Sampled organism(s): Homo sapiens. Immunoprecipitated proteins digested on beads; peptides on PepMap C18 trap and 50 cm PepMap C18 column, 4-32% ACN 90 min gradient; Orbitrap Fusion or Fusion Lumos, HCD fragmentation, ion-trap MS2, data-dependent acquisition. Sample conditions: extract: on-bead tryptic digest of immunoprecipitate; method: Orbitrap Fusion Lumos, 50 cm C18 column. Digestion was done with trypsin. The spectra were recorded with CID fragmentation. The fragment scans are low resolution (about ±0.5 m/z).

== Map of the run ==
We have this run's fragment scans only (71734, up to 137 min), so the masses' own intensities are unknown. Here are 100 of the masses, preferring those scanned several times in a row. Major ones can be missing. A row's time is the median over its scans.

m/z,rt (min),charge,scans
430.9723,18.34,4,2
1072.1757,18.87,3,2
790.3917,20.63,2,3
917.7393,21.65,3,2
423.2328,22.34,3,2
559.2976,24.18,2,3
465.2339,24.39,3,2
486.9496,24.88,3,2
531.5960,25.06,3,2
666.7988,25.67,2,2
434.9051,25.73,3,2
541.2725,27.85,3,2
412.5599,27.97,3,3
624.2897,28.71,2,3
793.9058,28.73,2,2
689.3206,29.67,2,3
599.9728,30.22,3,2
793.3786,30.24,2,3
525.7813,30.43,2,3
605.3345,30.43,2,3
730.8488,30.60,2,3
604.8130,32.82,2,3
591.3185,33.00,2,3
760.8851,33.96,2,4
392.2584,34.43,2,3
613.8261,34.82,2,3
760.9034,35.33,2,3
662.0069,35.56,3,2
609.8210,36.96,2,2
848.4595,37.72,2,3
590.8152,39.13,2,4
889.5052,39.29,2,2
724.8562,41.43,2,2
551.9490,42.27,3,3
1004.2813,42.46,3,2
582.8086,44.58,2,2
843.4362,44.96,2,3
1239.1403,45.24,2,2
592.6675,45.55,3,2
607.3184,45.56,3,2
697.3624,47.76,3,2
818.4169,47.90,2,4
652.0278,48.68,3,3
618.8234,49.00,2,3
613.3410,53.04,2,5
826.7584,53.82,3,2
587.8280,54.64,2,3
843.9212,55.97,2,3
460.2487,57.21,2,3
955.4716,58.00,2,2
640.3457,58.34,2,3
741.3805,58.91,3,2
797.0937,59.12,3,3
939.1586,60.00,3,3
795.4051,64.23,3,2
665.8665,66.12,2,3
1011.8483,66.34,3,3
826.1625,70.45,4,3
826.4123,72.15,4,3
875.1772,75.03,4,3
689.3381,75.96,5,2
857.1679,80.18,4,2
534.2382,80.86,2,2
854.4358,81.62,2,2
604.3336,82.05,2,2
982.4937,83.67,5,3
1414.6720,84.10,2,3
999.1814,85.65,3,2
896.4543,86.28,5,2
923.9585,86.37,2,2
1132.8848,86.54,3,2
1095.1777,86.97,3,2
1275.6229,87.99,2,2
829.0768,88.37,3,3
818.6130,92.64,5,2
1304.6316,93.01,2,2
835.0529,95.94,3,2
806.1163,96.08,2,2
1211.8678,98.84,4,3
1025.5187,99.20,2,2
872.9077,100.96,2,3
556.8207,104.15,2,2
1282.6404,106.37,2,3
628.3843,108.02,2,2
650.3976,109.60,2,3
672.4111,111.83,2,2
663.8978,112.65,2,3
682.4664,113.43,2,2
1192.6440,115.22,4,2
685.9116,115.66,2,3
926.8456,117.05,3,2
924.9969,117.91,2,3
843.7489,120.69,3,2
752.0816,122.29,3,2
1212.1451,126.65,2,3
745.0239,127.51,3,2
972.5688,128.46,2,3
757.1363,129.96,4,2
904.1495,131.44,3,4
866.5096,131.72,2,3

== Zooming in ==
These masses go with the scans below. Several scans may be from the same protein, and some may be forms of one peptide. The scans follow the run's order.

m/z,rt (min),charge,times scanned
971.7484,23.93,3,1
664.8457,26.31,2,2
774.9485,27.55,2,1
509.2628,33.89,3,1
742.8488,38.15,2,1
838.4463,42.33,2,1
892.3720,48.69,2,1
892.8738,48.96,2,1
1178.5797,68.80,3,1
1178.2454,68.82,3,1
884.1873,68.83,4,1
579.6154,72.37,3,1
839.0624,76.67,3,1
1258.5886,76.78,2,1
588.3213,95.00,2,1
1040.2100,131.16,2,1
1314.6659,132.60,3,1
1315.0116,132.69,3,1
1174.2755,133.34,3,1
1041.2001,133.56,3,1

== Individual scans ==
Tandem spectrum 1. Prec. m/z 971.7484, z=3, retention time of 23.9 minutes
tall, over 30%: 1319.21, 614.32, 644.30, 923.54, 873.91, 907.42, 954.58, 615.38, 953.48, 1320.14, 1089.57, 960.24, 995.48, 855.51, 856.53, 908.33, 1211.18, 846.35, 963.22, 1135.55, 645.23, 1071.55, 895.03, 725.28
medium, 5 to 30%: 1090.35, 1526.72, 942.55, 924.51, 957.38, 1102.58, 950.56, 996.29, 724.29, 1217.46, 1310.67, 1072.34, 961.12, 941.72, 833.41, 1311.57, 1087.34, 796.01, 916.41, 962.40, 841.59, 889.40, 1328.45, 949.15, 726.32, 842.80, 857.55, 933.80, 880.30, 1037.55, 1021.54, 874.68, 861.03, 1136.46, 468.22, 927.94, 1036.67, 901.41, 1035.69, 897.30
Putative IDs: {"LYSENEGMASNQGKMENEEQPQDER": 0.90}
From: Transcription elongation factor A protein-like 4 (TCEAL4, Q96EI5)
Ion assignments: 644.30 y5 | 645.23 y5 13C | 901.41 y7 | 916.41 y15²⁺ | 942.55 b17²⁺ | 960.24 y16²⁺ | 995.48 b9 or y17²⁺ | 1071.55 b19²⁺ | 1089.57 y19²⁺ | 1135.55 b20²⁺ | 1211.18 y21²⁺ | 1319.21 y23²⁺

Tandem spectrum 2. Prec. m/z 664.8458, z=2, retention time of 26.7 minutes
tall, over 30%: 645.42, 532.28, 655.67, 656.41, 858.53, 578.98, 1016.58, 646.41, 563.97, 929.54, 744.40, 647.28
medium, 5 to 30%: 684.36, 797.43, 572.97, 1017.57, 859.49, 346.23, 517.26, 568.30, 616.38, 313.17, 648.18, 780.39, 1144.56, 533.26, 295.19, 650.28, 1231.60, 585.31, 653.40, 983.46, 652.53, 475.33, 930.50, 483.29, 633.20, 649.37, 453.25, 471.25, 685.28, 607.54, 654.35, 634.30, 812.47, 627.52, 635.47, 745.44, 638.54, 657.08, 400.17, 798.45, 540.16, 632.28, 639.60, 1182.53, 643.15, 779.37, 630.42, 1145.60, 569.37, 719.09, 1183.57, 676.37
Putative IDs: {"NPTSPCLICRPK": 0.90}
From: von Willebrand factor D and EGF domain-containing protein (VWDE, Q8N2E2)
Ion assignments: 295.19 b3-H2O | 313.17 b3 | 400.17 b4 | 616.38 y5 | 655.67 parent-H2O²⁺ | 929.54 y8 | 930.50 y8 13C | 1016.58 y9 | 1017.57 y9 13C | 1182.53 b11 | 1183.57 b11 13C

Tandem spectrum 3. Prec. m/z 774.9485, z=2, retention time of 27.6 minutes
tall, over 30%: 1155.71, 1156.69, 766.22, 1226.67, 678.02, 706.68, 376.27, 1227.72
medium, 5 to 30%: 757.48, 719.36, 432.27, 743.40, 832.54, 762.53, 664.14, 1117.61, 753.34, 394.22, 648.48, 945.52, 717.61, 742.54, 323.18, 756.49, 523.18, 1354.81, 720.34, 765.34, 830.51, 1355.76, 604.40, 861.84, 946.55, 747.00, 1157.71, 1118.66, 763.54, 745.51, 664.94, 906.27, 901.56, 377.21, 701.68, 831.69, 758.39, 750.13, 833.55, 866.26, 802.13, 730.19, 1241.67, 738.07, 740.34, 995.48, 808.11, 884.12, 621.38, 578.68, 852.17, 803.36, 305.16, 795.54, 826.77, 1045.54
Putative IDs: {"HGKAPILIATDVASR": 0.99}
From: Probable ATP-dependent RNA helicase DDX5 (DDX5, P17844)
Ion assignments: 305.16 b3-H2O | 323.18 b3 | 376.27 b4-H2O | 394.22 b4 | 432.27 y4 | 604.40 b6 | 648.48 y6 | 678.02 y13²⁺ | 706.68 y14²⁺ | 719.36 y7 | 720.34 y7 13C | 766.22 parent-H2O²⁺ | 830.51 b8 | 832.54 y8 | 833.55 y8 13C | 901.56 b9 | 945.52 y9 | 946.55 y9 13C | 1117.61 b11 | 1118.66 b11 13C | 1155.71 y11 | 1156.69 y11 13C | 1226.67 y12 | 1227.72 y12 13C | 1354.81 y13 | 1355.76 y13 13C

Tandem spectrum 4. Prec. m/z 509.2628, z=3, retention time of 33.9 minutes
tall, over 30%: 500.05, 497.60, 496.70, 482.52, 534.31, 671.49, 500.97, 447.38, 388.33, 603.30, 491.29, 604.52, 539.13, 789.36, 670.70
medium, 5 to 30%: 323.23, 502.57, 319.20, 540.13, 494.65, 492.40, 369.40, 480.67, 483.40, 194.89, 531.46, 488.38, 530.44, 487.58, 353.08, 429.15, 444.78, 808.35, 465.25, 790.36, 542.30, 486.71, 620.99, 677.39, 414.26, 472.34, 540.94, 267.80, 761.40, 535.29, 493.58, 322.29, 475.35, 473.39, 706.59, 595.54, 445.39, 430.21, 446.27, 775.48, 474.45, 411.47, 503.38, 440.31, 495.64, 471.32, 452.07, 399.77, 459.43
Putative IDs: {"N[Deamidated]GLTHQLGGLSQGSR": 0.95}
From: NF-kappa-B-activating protein (NKAP, Q8N5F7)
Ion assignments: 319.20 y3 | 440.31 b9²⁺ | 447.38 y4 | 496.70 b10²⁺ | 534.31 y5 | 535.29 y5 13C | 620.99 y12²⁺ | 677.39 y13²⁺ | 761.40 y8

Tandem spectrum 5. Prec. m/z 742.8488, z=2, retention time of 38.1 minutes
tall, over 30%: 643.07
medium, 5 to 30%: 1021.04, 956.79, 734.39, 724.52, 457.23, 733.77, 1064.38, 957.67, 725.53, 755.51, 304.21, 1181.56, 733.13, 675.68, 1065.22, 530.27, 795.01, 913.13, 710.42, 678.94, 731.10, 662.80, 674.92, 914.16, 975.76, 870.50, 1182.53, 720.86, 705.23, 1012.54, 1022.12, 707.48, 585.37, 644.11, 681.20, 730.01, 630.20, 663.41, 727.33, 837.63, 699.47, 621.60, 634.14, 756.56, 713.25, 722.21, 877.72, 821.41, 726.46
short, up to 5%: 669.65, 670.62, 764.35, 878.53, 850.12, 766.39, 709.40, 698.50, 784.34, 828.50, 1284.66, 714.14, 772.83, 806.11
Putative IDs: {"KPASFMTSICDER": 0.90}
From: ATP-citrate synthase (ACLY, P53396)
Ion assignments: 304.21 y2 | 678.94 y12²⁺ | 705.23 y6-NH3 | 722.21 y6 | 733.77 parent-H2O²⁺ | 1181.56 b11 | 1182.53 b11 13C

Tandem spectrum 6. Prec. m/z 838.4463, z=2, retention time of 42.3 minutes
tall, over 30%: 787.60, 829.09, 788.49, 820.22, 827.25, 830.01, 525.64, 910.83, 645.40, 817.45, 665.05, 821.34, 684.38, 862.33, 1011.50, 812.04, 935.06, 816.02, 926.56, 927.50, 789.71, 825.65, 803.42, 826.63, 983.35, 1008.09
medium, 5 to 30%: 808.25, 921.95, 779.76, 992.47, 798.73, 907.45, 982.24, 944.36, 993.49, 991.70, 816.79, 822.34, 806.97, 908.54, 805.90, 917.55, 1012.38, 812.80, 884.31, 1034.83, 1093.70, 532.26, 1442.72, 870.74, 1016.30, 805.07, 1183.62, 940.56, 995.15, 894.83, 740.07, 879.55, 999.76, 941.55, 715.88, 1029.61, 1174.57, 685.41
Putative IDs: {"SRDLLVQQASQCLSK": 0.90}
From: Heterogeneous nuclear ribonucleoprotein U-like protein 2 (HNRNPUL2, Q1KMD3)
Ion assignments: 665.05 y6 | 684.38 b6 | 685.41 b6 13C | 829.09 parent-H2O²⁺ | 940.56 b8 | 992.47 y9 | 1011.50 b9 | 1012.38 b9 13C | 1442.72 b13

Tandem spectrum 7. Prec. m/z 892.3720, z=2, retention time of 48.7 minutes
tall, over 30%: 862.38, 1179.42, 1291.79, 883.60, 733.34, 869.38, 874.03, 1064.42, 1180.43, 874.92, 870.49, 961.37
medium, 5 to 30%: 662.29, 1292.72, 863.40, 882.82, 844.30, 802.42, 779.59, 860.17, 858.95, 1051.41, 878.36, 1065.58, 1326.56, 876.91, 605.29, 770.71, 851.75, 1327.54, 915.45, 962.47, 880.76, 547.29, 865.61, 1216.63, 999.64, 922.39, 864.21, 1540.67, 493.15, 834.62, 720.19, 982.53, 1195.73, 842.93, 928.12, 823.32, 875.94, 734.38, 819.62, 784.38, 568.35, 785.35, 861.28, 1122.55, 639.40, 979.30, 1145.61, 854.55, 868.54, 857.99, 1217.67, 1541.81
Putative IDs: {"VDENFDCVEADDVEGK": 0.90}
From: Histone acetyltransferase type B catalytic subunit (HAT1, O14929)
Ion assignments: 547.29 y5 | 605.29 b5 | 662.29 y6 | 720.19 b6 | 733.34 y7 | 734.38 y7 13C | 823.32 b7 | 842.93 y15²⁺ | 862.38 y8 | 863.40 y8 13C | 883.60 parent-H2O²⁺ | 922.39 b8 | 961.37 y9 | 962.47 y9 13C | 1051.41 b9 | 1064.42 y10 | 1065.58 y10 13C | 1122.55 b10 | 1179.42 y11 | 1180.43 y11 13C | 1326.56 y12 | 1327.54 y12 13C

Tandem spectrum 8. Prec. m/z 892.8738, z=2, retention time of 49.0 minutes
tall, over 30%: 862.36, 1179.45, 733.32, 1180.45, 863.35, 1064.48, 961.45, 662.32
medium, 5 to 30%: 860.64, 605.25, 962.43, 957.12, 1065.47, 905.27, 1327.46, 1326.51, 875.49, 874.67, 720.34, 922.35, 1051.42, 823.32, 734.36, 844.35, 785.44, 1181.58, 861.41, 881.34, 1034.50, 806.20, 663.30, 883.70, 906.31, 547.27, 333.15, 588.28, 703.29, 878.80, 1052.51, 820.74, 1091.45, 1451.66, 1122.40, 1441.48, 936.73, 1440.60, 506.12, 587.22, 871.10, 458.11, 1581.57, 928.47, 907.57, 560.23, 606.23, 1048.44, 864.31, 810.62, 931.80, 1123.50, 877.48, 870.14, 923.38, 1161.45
Putative IDs: {"VDENFDCVEADDVEGK at M+1": 0.90}
From: Histone acetyltransferase type B catalytic subunit (HAT1, O14929)
Ion assignments: 333.15 y3 | 458.11 b4 | 547.27 y5 | 587.22 b5-H2O | 588.28 b5-NH3 | 605.25 b5 | 606.23 b5 13C | 662.32 y6 | 663.30 y6 13C | 703.29 b6-NH3 | 720.34 b6 | 733.32 y7 | 734.36 y7 13C | 785.44 y14²⁺ | 806.20 b7-NH3 | 823.32 b7 | 844.35 y8-H2O | 862.36 y8 | 863.35 y8 13C | 905.27 b8-NH3 | 906.31 b8-NH3 13C | 922.35 b8 | 923.38 b8 13C | 961.45 y9 | 962.43 y9 13C | 1051.42 b9 | 1052.51 b9 13C | 1064.48 y10 | 1065.47 y10 13C | 1122.40 b10 | 1123.50 b10 13C | 1161.45 y11-H2O | 1179.45 y11 | 1180.45 y11 13C | 1326.51 y12 | 1440.60 y13 | 1441.48 y13 13C | 1451.66 b13

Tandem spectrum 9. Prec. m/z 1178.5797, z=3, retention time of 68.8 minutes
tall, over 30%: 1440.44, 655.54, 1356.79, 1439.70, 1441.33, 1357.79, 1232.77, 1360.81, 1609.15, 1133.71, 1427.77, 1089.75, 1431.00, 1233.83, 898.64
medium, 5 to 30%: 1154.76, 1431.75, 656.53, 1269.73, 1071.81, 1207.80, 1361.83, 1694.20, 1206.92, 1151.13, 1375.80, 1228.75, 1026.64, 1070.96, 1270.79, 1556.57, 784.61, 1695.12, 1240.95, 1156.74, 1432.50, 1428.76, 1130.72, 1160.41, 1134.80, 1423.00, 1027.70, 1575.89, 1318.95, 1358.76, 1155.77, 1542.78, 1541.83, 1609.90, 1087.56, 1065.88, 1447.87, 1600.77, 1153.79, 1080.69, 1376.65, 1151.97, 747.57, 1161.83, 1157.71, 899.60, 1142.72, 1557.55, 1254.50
Putative IDs: {"KPPVPLDWAEVQSQGEETN[Deamidated]ASDQQNEPQLGLK": 0.50, "KPPVPLDWAEVQSQGEETNASDQQNEPQLGLK at M+1": 0.20, "KPPVPLDWAEVQSQ[Deamidated]GEETNASDQQNEPQLGLK": 0.10, "KPPVPLDWAEVQSQGEETNASDQ[Deamidated]QNEPQLGLK": 0.05}
From: SUMO-activating enzyme subunit 2 (UBA2, Q9UBT2)
Ion assignments, assuming the first: 655.54 y6 | 656.53 y6 13C | 747.57 b7 | 784.61 y7 | 898.64 y8 | 899.60 y8 13C | 1026.64 y9 | 1027.70 y9 13C | 1080.69 b20-H2O²⁺ | 1087.56 y20²⁺ | 1089.75 b20²⁺ | 1133.71 b10 | 1134.80 b10 13C | 1154.76 y10 | 1155.77 y10 13C | 1232.77 b11 | 1233.83 b11 13C | 1269.73 y11 | 1270.79 y11 13C | 1318.95 b24²⁺ | 1356.79 y12 | 1357.79 y12 13C | 1360.81 b12 | 1361.83 b12 13C | 1375.80 b25²⁺ | 1427.77 y13 | 1428.76 y13 13C | 1440.44 b26²⁺ | 1447.87 b13 | 1575.89 b14 | 1609.15 b29²⁺

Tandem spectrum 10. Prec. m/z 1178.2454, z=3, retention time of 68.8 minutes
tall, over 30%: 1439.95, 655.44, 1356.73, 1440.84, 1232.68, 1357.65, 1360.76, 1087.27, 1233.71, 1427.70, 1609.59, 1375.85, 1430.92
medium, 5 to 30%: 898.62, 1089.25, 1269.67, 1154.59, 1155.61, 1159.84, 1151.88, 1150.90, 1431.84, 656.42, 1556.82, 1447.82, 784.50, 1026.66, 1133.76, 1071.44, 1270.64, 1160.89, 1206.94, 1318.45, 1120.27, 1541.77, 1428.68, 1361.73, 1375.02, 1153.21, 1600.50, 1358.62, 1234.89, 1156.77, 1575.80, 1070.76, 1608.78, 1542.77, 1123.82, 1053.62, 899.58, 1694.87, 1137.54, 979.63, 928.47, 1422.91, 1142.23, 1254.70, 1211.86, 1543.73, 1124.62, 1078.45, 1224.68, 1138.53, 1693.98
Putative IDs: {"KPPVPLDWAEVQSQGEETNASDQQNEPQLGLK": 0.99}
From: SUMO-activating enzyme subunit 2 (UBA2, Q9UBT2)
Ion assignments: 655.44 y6 | 656.42 y6 13C | 784.50 y7 | 898.62 y8 | 899.58 y8 13C | 979.63 y18²⁺ | 1026.66 y9 | 1053.62 b19²⁺ | 1087.27 y20²⁺ | 1089.25 b20²⁺ | 1133.76 b10 | 1142.23 y21-H2O²⁺ | 1154.59 y10 | 1232.68 b11 | 1233.71 b11 13C | 1269.67 y11 | 1270.64 y11 13C | 1318.45 b24²⁺ | 1356.73 y12 | 1357.65 y12 13C | 1360.76 b12 | 1361.73 b12 13C | 1375.02 b25²⁺ | 1427.70 y13 | 1428.68 y13 13C | 1430.92 b26-H2O²⁺ | 1439.95 b26²⁺ | 1447.82 b13 | 1541.77 y14 | 1542.77 y14 13C | 1575.80 b14 | 1608.78 b29²⁺ | 1693.98 b31²⁺ or y31-H2O²⁺

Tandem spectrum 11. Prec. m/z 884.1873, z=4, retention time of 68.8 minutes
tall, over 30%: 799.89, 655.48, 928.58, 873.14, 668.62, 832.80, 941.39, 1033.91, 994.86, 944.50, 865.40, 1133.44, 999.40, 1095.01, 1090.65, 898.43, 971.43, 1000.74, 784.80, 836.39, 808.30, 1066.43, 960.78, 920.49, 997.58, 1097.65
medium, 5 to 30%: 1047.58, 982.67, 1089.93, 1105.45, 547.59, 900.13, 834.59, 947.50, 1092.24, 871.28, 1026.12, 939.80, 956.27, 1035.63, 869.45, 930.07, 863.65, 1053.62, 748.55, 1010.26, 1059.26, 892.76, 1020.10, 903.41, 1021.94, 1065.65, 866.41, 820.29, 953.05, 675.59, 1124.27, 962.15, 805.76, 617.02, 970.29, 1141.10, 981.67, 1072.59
Putative IDs: {"KPPVPLDWAEVQSQGEETNASDQQNEPQLGLK at M+1": 0.55}
From: SUMO-activating enzyme subunit 2 (UBA2, Q9UBT2), if the peptide is right
Ion assignments: 617.02 b11²⁺ | 655.48 y6 | 898.43 y8 | 1053.62 b19²⁺ | 1133.44 b10

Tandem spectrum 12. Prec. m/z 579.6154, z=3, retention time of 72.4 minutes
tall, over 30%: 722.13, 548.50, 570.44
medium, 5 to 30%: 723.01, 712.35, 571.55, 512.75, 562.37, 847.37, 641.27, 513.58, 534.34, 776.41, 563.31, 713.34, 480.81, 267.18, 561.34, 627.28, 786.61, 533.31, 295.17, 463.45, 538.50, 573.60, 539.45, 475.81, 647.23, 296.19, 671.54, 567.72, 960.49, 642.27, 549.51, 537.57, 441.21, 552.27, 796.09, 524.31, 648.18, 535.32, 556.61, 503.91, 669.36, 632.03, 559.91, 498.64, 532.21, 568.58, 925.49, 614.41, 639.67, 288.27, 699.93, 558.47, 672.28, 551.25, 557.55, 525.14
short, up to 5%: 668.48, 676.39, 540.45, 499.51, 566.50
Putative IDs: {"ELAQQVQ[+0.9840]QVAAEYCR": 0.10, "ELAQQVQQ[+0.9840]VAAEYCR": 0.10, "ELAQQ[+0.9840]VQQVAAEYCR": 0.10, "ELAQ[+0.9840]QVQQVAAEYCR": 0.05}
The fragments leave the site open.
From: Probable ATP-dependent RNA helicase DDX5 (DDX5, P17844), if the peptide is right
Ion assignments, assuming the first: 441.21 y3 | 548.50 b10²⁺ | 570.44 y4 or b5 | 641.27 y5 | 642.27 y5 13C | 669.36 b6 | 712.35 y6 | 713.34 y6 13C

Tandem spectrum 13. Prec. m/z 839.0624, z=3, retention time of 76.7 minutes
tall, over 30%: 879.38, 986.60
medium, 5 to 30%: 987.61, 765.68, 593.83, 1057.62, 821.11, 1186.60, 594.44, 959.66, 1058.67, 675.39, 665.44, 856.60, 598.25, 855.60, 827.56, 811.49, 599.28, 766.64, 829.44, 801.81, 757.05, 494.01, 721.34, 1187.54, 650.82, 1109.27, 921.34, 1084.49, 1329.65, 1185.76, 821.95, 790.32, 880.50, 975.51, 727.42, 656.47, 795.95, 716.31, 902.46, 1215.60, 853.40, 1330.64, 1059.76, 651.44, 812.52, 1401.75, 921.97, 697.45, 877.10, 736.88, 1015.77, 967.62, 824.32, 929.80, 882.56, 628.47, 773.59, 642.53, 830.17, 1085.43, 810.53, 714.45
Putative IDs: {"ANIVAYHDSIMNPDYNVEFFR": 0.90}
From: SUMO-activating enzyme subunit 2 (UBA2, Q9UBT2)
Ion assignments: 593.83 y9²⁺ | 598.25 y4 | 650.82 y10²⁺ | 656.47 b12-H2O²⁺ | 665.44 b12²⁺ | 697.45 y5 | 716.31 y11²⁺ | 811.49 y6 | 959.66 b17²⁺ | 1084.49 b10 | 1085.43 b10 13C | 1109.27 y18²⁺ | 1186.60 y9 | 1187.54 y9 13C | 1215.60 b11 | 1329.65 b12 | 1330.64 b12 13C

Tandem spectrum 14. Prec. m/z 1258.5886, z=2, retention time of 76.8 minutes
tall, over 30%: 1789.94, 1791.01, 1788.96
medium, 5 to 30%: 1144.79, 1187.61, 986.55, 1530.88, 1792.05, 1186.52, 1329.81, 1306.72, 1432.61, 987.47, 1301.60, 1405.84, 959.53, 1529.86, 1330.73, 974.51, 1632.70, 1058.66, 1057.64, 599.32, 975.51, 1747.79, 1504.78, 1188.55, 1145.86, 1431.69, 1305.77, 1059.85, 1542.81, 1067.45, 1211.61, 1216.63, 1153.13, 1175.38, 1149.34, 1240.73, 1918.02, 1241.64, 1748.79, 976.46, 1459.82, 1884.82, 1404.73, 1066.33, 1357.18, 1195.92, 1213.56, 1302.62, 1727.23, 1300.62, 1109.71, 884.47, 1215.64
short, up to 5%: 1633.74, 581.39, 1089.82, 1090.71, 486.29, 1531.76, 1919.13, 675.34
Compared with scan 13, the neutral mass is about 1.00 Da heavier. The peaks in common include scan 13's b11, y9 and y18²⁺.
Putative IDs: {"ANIVAYHDSIMN[Deamidated]PDYNVEFFR": 0.70, "ANIVAYHDSIMNPDYN[Deamidated]VEFFR": 0.15}
The fragments leave the site open.
From: SUMO-activating enzyme subunit 2 (UBA2, Q9UBT2)
Ion assignments, assuming the first: 581.39 y4-NH3 | 599.32 b11-H2O²⁺ | 884.47 b8 | 974.51 y7 | 1067.45 b10-NH3 | 1109.71 y18²⁺ | 1186.52 y9 | 1187.61 a11 | 1215.64 b11 | 1301.60 y10 | 1432.61 y11 | 1542.81 b14 | 1632.70 y13 | 1633.74 y13 13C | 1747.79 y14 | 1748.79 y14 13C | 1884.82 y15

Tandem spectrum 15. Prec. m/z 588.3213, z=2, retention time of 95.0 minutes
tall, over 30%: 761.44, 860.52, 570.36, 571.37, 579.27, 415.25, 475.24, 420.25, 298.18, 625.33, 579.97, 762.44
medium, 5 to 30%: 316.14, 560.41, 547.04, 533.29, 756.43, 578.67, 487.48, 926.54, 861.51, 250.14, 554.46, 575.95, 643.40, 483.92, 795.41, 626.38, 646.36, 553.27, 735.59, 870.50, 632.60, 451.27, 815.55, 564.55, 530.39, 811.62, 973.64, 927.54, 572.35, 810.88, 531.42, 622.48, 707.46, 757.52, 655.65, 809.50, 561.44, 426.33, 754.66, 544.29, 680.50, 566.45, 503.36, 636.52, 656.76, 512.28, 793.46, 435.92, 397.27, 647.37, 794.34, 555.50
Putative IDs: {"DSLVDIIGICK": 0.90}
From: Replication protein A 70 kDa DNA-binding subunit (RPA1, P27694)
Ion assignments: 250.14 y2 | 298.18 b3-H2O | 316.14 b3 | 397.27 b4-H2O | 415.25 b4 | 420.25 y4 | 487.48 y9²⁺ | 512.28 b5-H2O | 533.29 y5 | 579.27 parent-H2O²⁺ | 625.33 b6-H2O | 626.38 b6-H2O 13C | 643.40 b6 | 646.36 y6 | 756.43 b7 | 757.52 b7 13C | 761.44 y7 | 762.44 y7 13C | 795.41 b8-H2O | 860.52 y8 | 861.51 y8 13C | 926.54 b9 | 927.54 b9 13C | 973.64 y9

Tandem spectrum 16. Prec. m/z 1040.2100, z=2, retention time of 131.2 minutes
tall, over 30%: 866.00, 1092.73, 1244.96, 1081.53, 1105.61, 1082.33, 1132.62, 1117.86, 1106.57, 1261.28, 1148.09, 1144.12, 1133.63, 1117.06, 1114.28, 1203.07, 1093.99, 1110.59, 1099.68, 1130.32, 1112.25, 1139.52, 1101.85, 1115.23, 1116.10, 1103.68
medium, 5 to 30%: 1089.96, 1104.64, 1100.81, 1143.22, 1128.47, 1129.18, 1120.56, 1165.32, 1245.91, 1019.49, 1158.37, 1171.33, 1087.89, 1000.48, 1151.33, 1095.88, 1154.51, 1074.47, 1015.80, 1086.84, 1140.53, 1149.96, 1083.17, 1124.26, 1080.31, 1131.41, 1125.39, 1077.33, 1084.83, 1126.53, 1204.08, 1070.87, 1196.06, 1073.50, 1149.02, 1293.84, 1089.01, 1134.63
Putative IDs: not identified

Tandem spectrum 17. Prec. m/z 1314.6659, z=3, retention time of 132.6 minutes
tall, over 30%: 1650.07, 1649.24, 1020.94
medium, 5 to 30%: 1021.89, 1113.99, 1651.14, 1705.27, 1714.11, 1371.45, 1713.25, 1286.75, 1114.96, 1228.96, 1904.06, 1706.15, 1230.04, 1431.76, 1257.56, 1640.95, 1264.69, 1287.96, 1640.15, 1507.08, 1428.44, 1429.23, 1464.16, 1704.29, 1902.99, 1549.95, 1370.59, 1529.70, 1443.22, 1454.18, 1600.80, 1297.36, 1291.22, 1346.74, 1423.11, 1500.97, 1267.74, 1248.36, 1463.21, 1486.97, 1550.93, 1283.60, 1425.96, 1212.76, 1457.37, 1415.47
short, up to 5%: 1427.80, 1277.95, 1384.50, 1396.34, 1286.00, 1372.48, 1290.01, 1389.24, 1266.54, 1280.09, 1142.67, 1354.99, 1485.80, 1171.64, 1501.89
Putative IDs: {"STCLLQPTSSALVNATEWPPFVVTLDEVELIHFER": 0.90}
From: FACT complex subunit SPT16 (SUPT16H, Q9Y5B9)
Ion assignments: 1020.94 y17²⁺ | 1113.99 y18²⁺ or b21-H2O²⁺ | 1171.64 y9 | 1228.96 y20²⁺ | 1286.75 y10 | 1549.95 y27²⁺ | 1649.24 y29²⁺ | 1713.25 y30²⁺ | 1902.99 b18 | 1904.06 b18 13C

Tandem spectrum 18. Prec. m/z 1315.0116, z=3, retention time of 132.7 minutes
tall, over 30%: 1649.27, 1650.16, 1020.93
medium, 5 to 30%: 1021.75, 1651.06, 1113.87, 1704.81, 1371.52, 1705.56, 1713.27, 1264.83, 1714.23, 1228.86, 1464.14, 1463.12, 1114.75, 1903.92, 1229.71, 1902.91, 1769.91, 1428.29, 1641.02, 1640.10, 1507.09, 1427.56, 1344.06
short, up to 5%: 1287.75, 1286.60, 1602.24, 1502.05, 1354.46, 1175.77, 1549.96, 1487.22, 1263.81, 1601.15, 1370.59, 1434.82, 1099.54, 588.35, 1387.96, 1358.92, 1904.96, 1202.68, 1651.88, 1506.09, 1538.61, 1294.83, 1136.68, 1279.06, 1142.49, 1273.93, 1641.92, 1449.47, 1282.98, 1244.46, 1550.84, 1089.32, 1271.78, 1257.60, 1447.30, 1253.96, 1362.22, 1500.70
Putative IDs: {"STCLLQPTSSALVNATEWPPFVVTLDEVELIHFER at M+1": 0.65, "STCLLQPTSSALVN[+0.9840]ATEWPPFVVTLDEVELIHFER": 0.25}
The 1 Da shift has two readings: isotope or deamidation.
From: FACT complex subunit SPT16 (SUPT16H, Q9Y5B9)
Ion assignments, assuming the first: 588.35 y4 | 1020.93 y17²⁺ | 1113.87 y18²⁺ or b21-H2O²⁺ | 1202.68 b12 | 1228.86 y20²⁺ | 1286.60 y10 | 1500.70 y12 | 1549.96 y27²⁺ | 1649.27 y29²⁺ | 1704.81 y30-NH3²⁺ | 1713.27 y30²⁺ | 1902.91 b18 | 1903.92 b18 13C

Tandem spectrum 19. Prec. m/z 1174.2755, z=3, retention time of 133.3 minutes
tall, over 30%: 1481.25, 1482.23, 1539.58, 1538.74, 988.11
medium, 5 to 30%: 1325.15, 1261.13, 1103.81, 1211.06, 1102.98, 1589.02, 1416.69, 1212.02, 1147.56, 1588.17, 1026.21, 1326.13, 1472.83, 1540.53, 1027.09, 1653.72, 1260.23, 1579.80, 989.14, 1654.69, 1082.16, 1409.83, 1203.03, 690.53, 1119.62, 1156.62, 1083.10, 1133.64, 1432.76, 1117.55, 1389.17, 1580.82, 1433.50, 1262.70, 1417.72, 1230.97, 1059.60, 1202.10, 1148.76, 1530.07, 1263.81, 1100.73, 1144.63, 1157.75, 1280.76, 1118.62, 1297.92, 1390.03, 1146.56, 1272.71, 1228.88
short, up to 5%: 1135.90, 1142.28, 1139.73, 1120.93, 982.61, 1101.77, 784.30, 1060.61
Putative IDs: {"TLMVDPSQEVQ[Deamidated]ENYNFLLQLQEELLKELR": 0.30, "TLMVDPSQEVQEN[Deamidated]YNFLLQLQEELLKELR": 0.20, "TLMVDPSQEVQENYN[Deamidated]FLLQLQEELLKELR": 0.10, "TLMVDPSQ[Deamidated]EVQENYNFLLQLQEELLKELR": 0.10}
The fragments leave the site open.
From: FACT complex subunit SPT16 (SUPT16H, Q9Y5B9), if the peptide is right
Ion assignments, assuming the first: 988.11 y24³⁺ | 1026.21 y25³⁺ | 1082.16 y17²⁺ | 1102.98 y27³⁺ | 1139.73 y9-H2O | 1146.56 y18²⁺ | 1211.06 y19²⁺ | 1261.13 y20²⁺ | 1325.15 y21²⁺ | 1389.17 y22²⁺ | 1472.83 b13 or y24-NH3²⁺ | 1481.25 y24²⁺ | 1538.74 y25²⁺ | 1579.80 y26-NH3²⁺ or y26-H2O²⁺ | 1588.17 y26²⁺ | 1653.72 y27²⁺

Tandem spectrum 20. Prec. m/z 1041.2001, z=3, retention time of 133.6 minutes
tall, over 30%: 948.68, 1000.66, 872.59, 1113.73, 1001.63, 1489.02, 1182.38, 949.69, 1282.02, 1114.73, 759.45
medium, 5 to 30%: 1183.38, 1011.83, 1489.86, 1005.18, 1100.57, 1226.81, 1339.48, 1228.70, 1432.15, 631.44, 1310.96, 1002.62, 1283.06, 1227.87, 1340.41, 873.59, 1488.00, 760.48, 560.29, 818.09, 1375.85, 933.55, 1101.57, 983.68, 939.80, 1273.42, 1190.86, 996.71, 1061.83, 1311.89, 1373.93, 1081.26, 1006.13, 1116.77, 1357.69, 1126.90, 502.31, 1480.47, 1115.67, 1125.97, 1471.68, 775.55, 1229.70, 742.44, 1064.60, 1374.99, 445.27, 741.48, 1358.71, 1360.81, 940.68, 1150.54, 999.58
Putative IDs: {"TLMVDPSQEVQENYNFLLQLQEELLK": 0.99}
From: FACT complex subunit SPT16 (SUPT16H, Q9Y5B9)
Ion assignments: 445.27 b4 | 502.31 y4 | 560.29 b5 | 631.44 y5 | 741.48 y6-H2O | 742.44 y6-NH3 | 759.45 y6 | 760.48 y6 13C | 818.09 b14²⁺ | 872.59 y7 | 873.59 y7 13C | 948.68 b16²⁺ | 1000.66 y8 | 1005.18 b17²⁺ | 1011.83 y16²⁺ | 1061.83 b18²⁺ | 1100.57 b10 | 1101.57 b10 13C | 1113.73 y9 | 1114.73 y9 13C | 1116.77 b19-H2O²⁺ or y18-H2O²⁺ | 1125.97 y18²⁺ or b19²⁺ | 1182.38 b20²⁺ | 1226.81 y10 | 1227.87 y10 13C | 1228.70 b11 | 1229.70 b11 13C | 1282.02 y21²⁺ | 1310.96 b22²⁺ | 1339.48 y22²⁺ | 1357.69 b12 | 1358.71 b12 13C | 1373.93 y11 | 1374.99 y11 13C | 1471.68 b13 | 1488.00 y12

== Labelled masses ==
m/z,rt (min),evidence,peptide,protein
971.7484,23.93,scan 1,LYSENEGMASNQGKMENEEQPQDER,TCEAL4
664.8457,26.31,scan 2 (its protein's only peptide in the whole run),NPTSPCLICRPK,VWDE (rests on one peptide)
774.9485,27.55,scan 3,HGKAPILIATDVASR,DDX5
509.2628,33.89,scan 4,N[Deamidated]GLTHQLGGLSQGSR,NKAP
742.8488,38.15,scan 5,KPASFMTSICDER,ACLY
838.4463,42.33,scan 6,SRDLLVQQASQCLSK,HNRNPUL2
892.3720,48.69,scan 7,VDENFDCVEADDVEGK,HAT1
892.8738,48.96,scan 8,VDENFDCVEADDVEGK at M+1,HAT1
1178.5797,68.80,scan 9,KPPVPLDWAEVQSQGEETN[Deamidated]ASDQQNEPQLGLK (modification uncertain),UBA2
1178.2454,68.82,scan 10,KPPVPLDWAEVQSQGEETNASDQQNEPQLGLK,UBA2
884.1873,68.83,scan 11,KPPVPLDWAEVQSQGEETNASDQQNEPQLGLK at M+1 (uncertain),"UBA2, if the peptide is right"
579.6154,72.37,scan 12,ELAQQVQ[+0.9840]QVAAEYCR (only a guess),"DDX5, if the peptide is right"
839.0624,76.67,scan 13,ANIVAYHDSIMNPDYNVEFFR,UBA2
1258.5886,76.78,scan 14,ANIVAYHDSIMN[Deamidated]PDYNVEFFR (site uncertain),UBA2
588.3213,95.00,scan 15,DSLVDIIGICK,RPA1
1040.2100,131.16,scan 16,not assigned,-
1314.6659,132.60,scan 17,STCLLQPTSSALVNATEWPPFVVTLDEVELIHFER,SUPT16H
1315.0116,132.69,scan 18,STCLLQPTSSALVNATEWPPFVVTLDEVELIHFER at M+1 (uncertain),SUPT16H
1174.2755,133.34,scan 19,TLMVDPSQEVQ[Deamidated]ENYNFLLQLQEELLKELR (only a guess),"SUPT16H, if the peptide is right"
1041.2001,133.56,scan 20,TLMVDPSQEVQENYNFLLQLQEELLK,SUPT16H

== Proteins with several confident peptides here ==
- Scans 9, 10, 13 and 14: 2 peptides of SUMO-activating enzyme subunit 2 (UBA2, Q9UBT2). These scans cover residues 87-107 and 277-308 of its 640 residues. Scan 11 may belong here too.
- Scans 17, 18 and 20: 2 peptides of FACT complex subunit SPT16 (SUPT16H, Q9Y5B9). These scans cover residues 289-314 and 813-847 of its 1047 residues. Scan 19 may belong here too.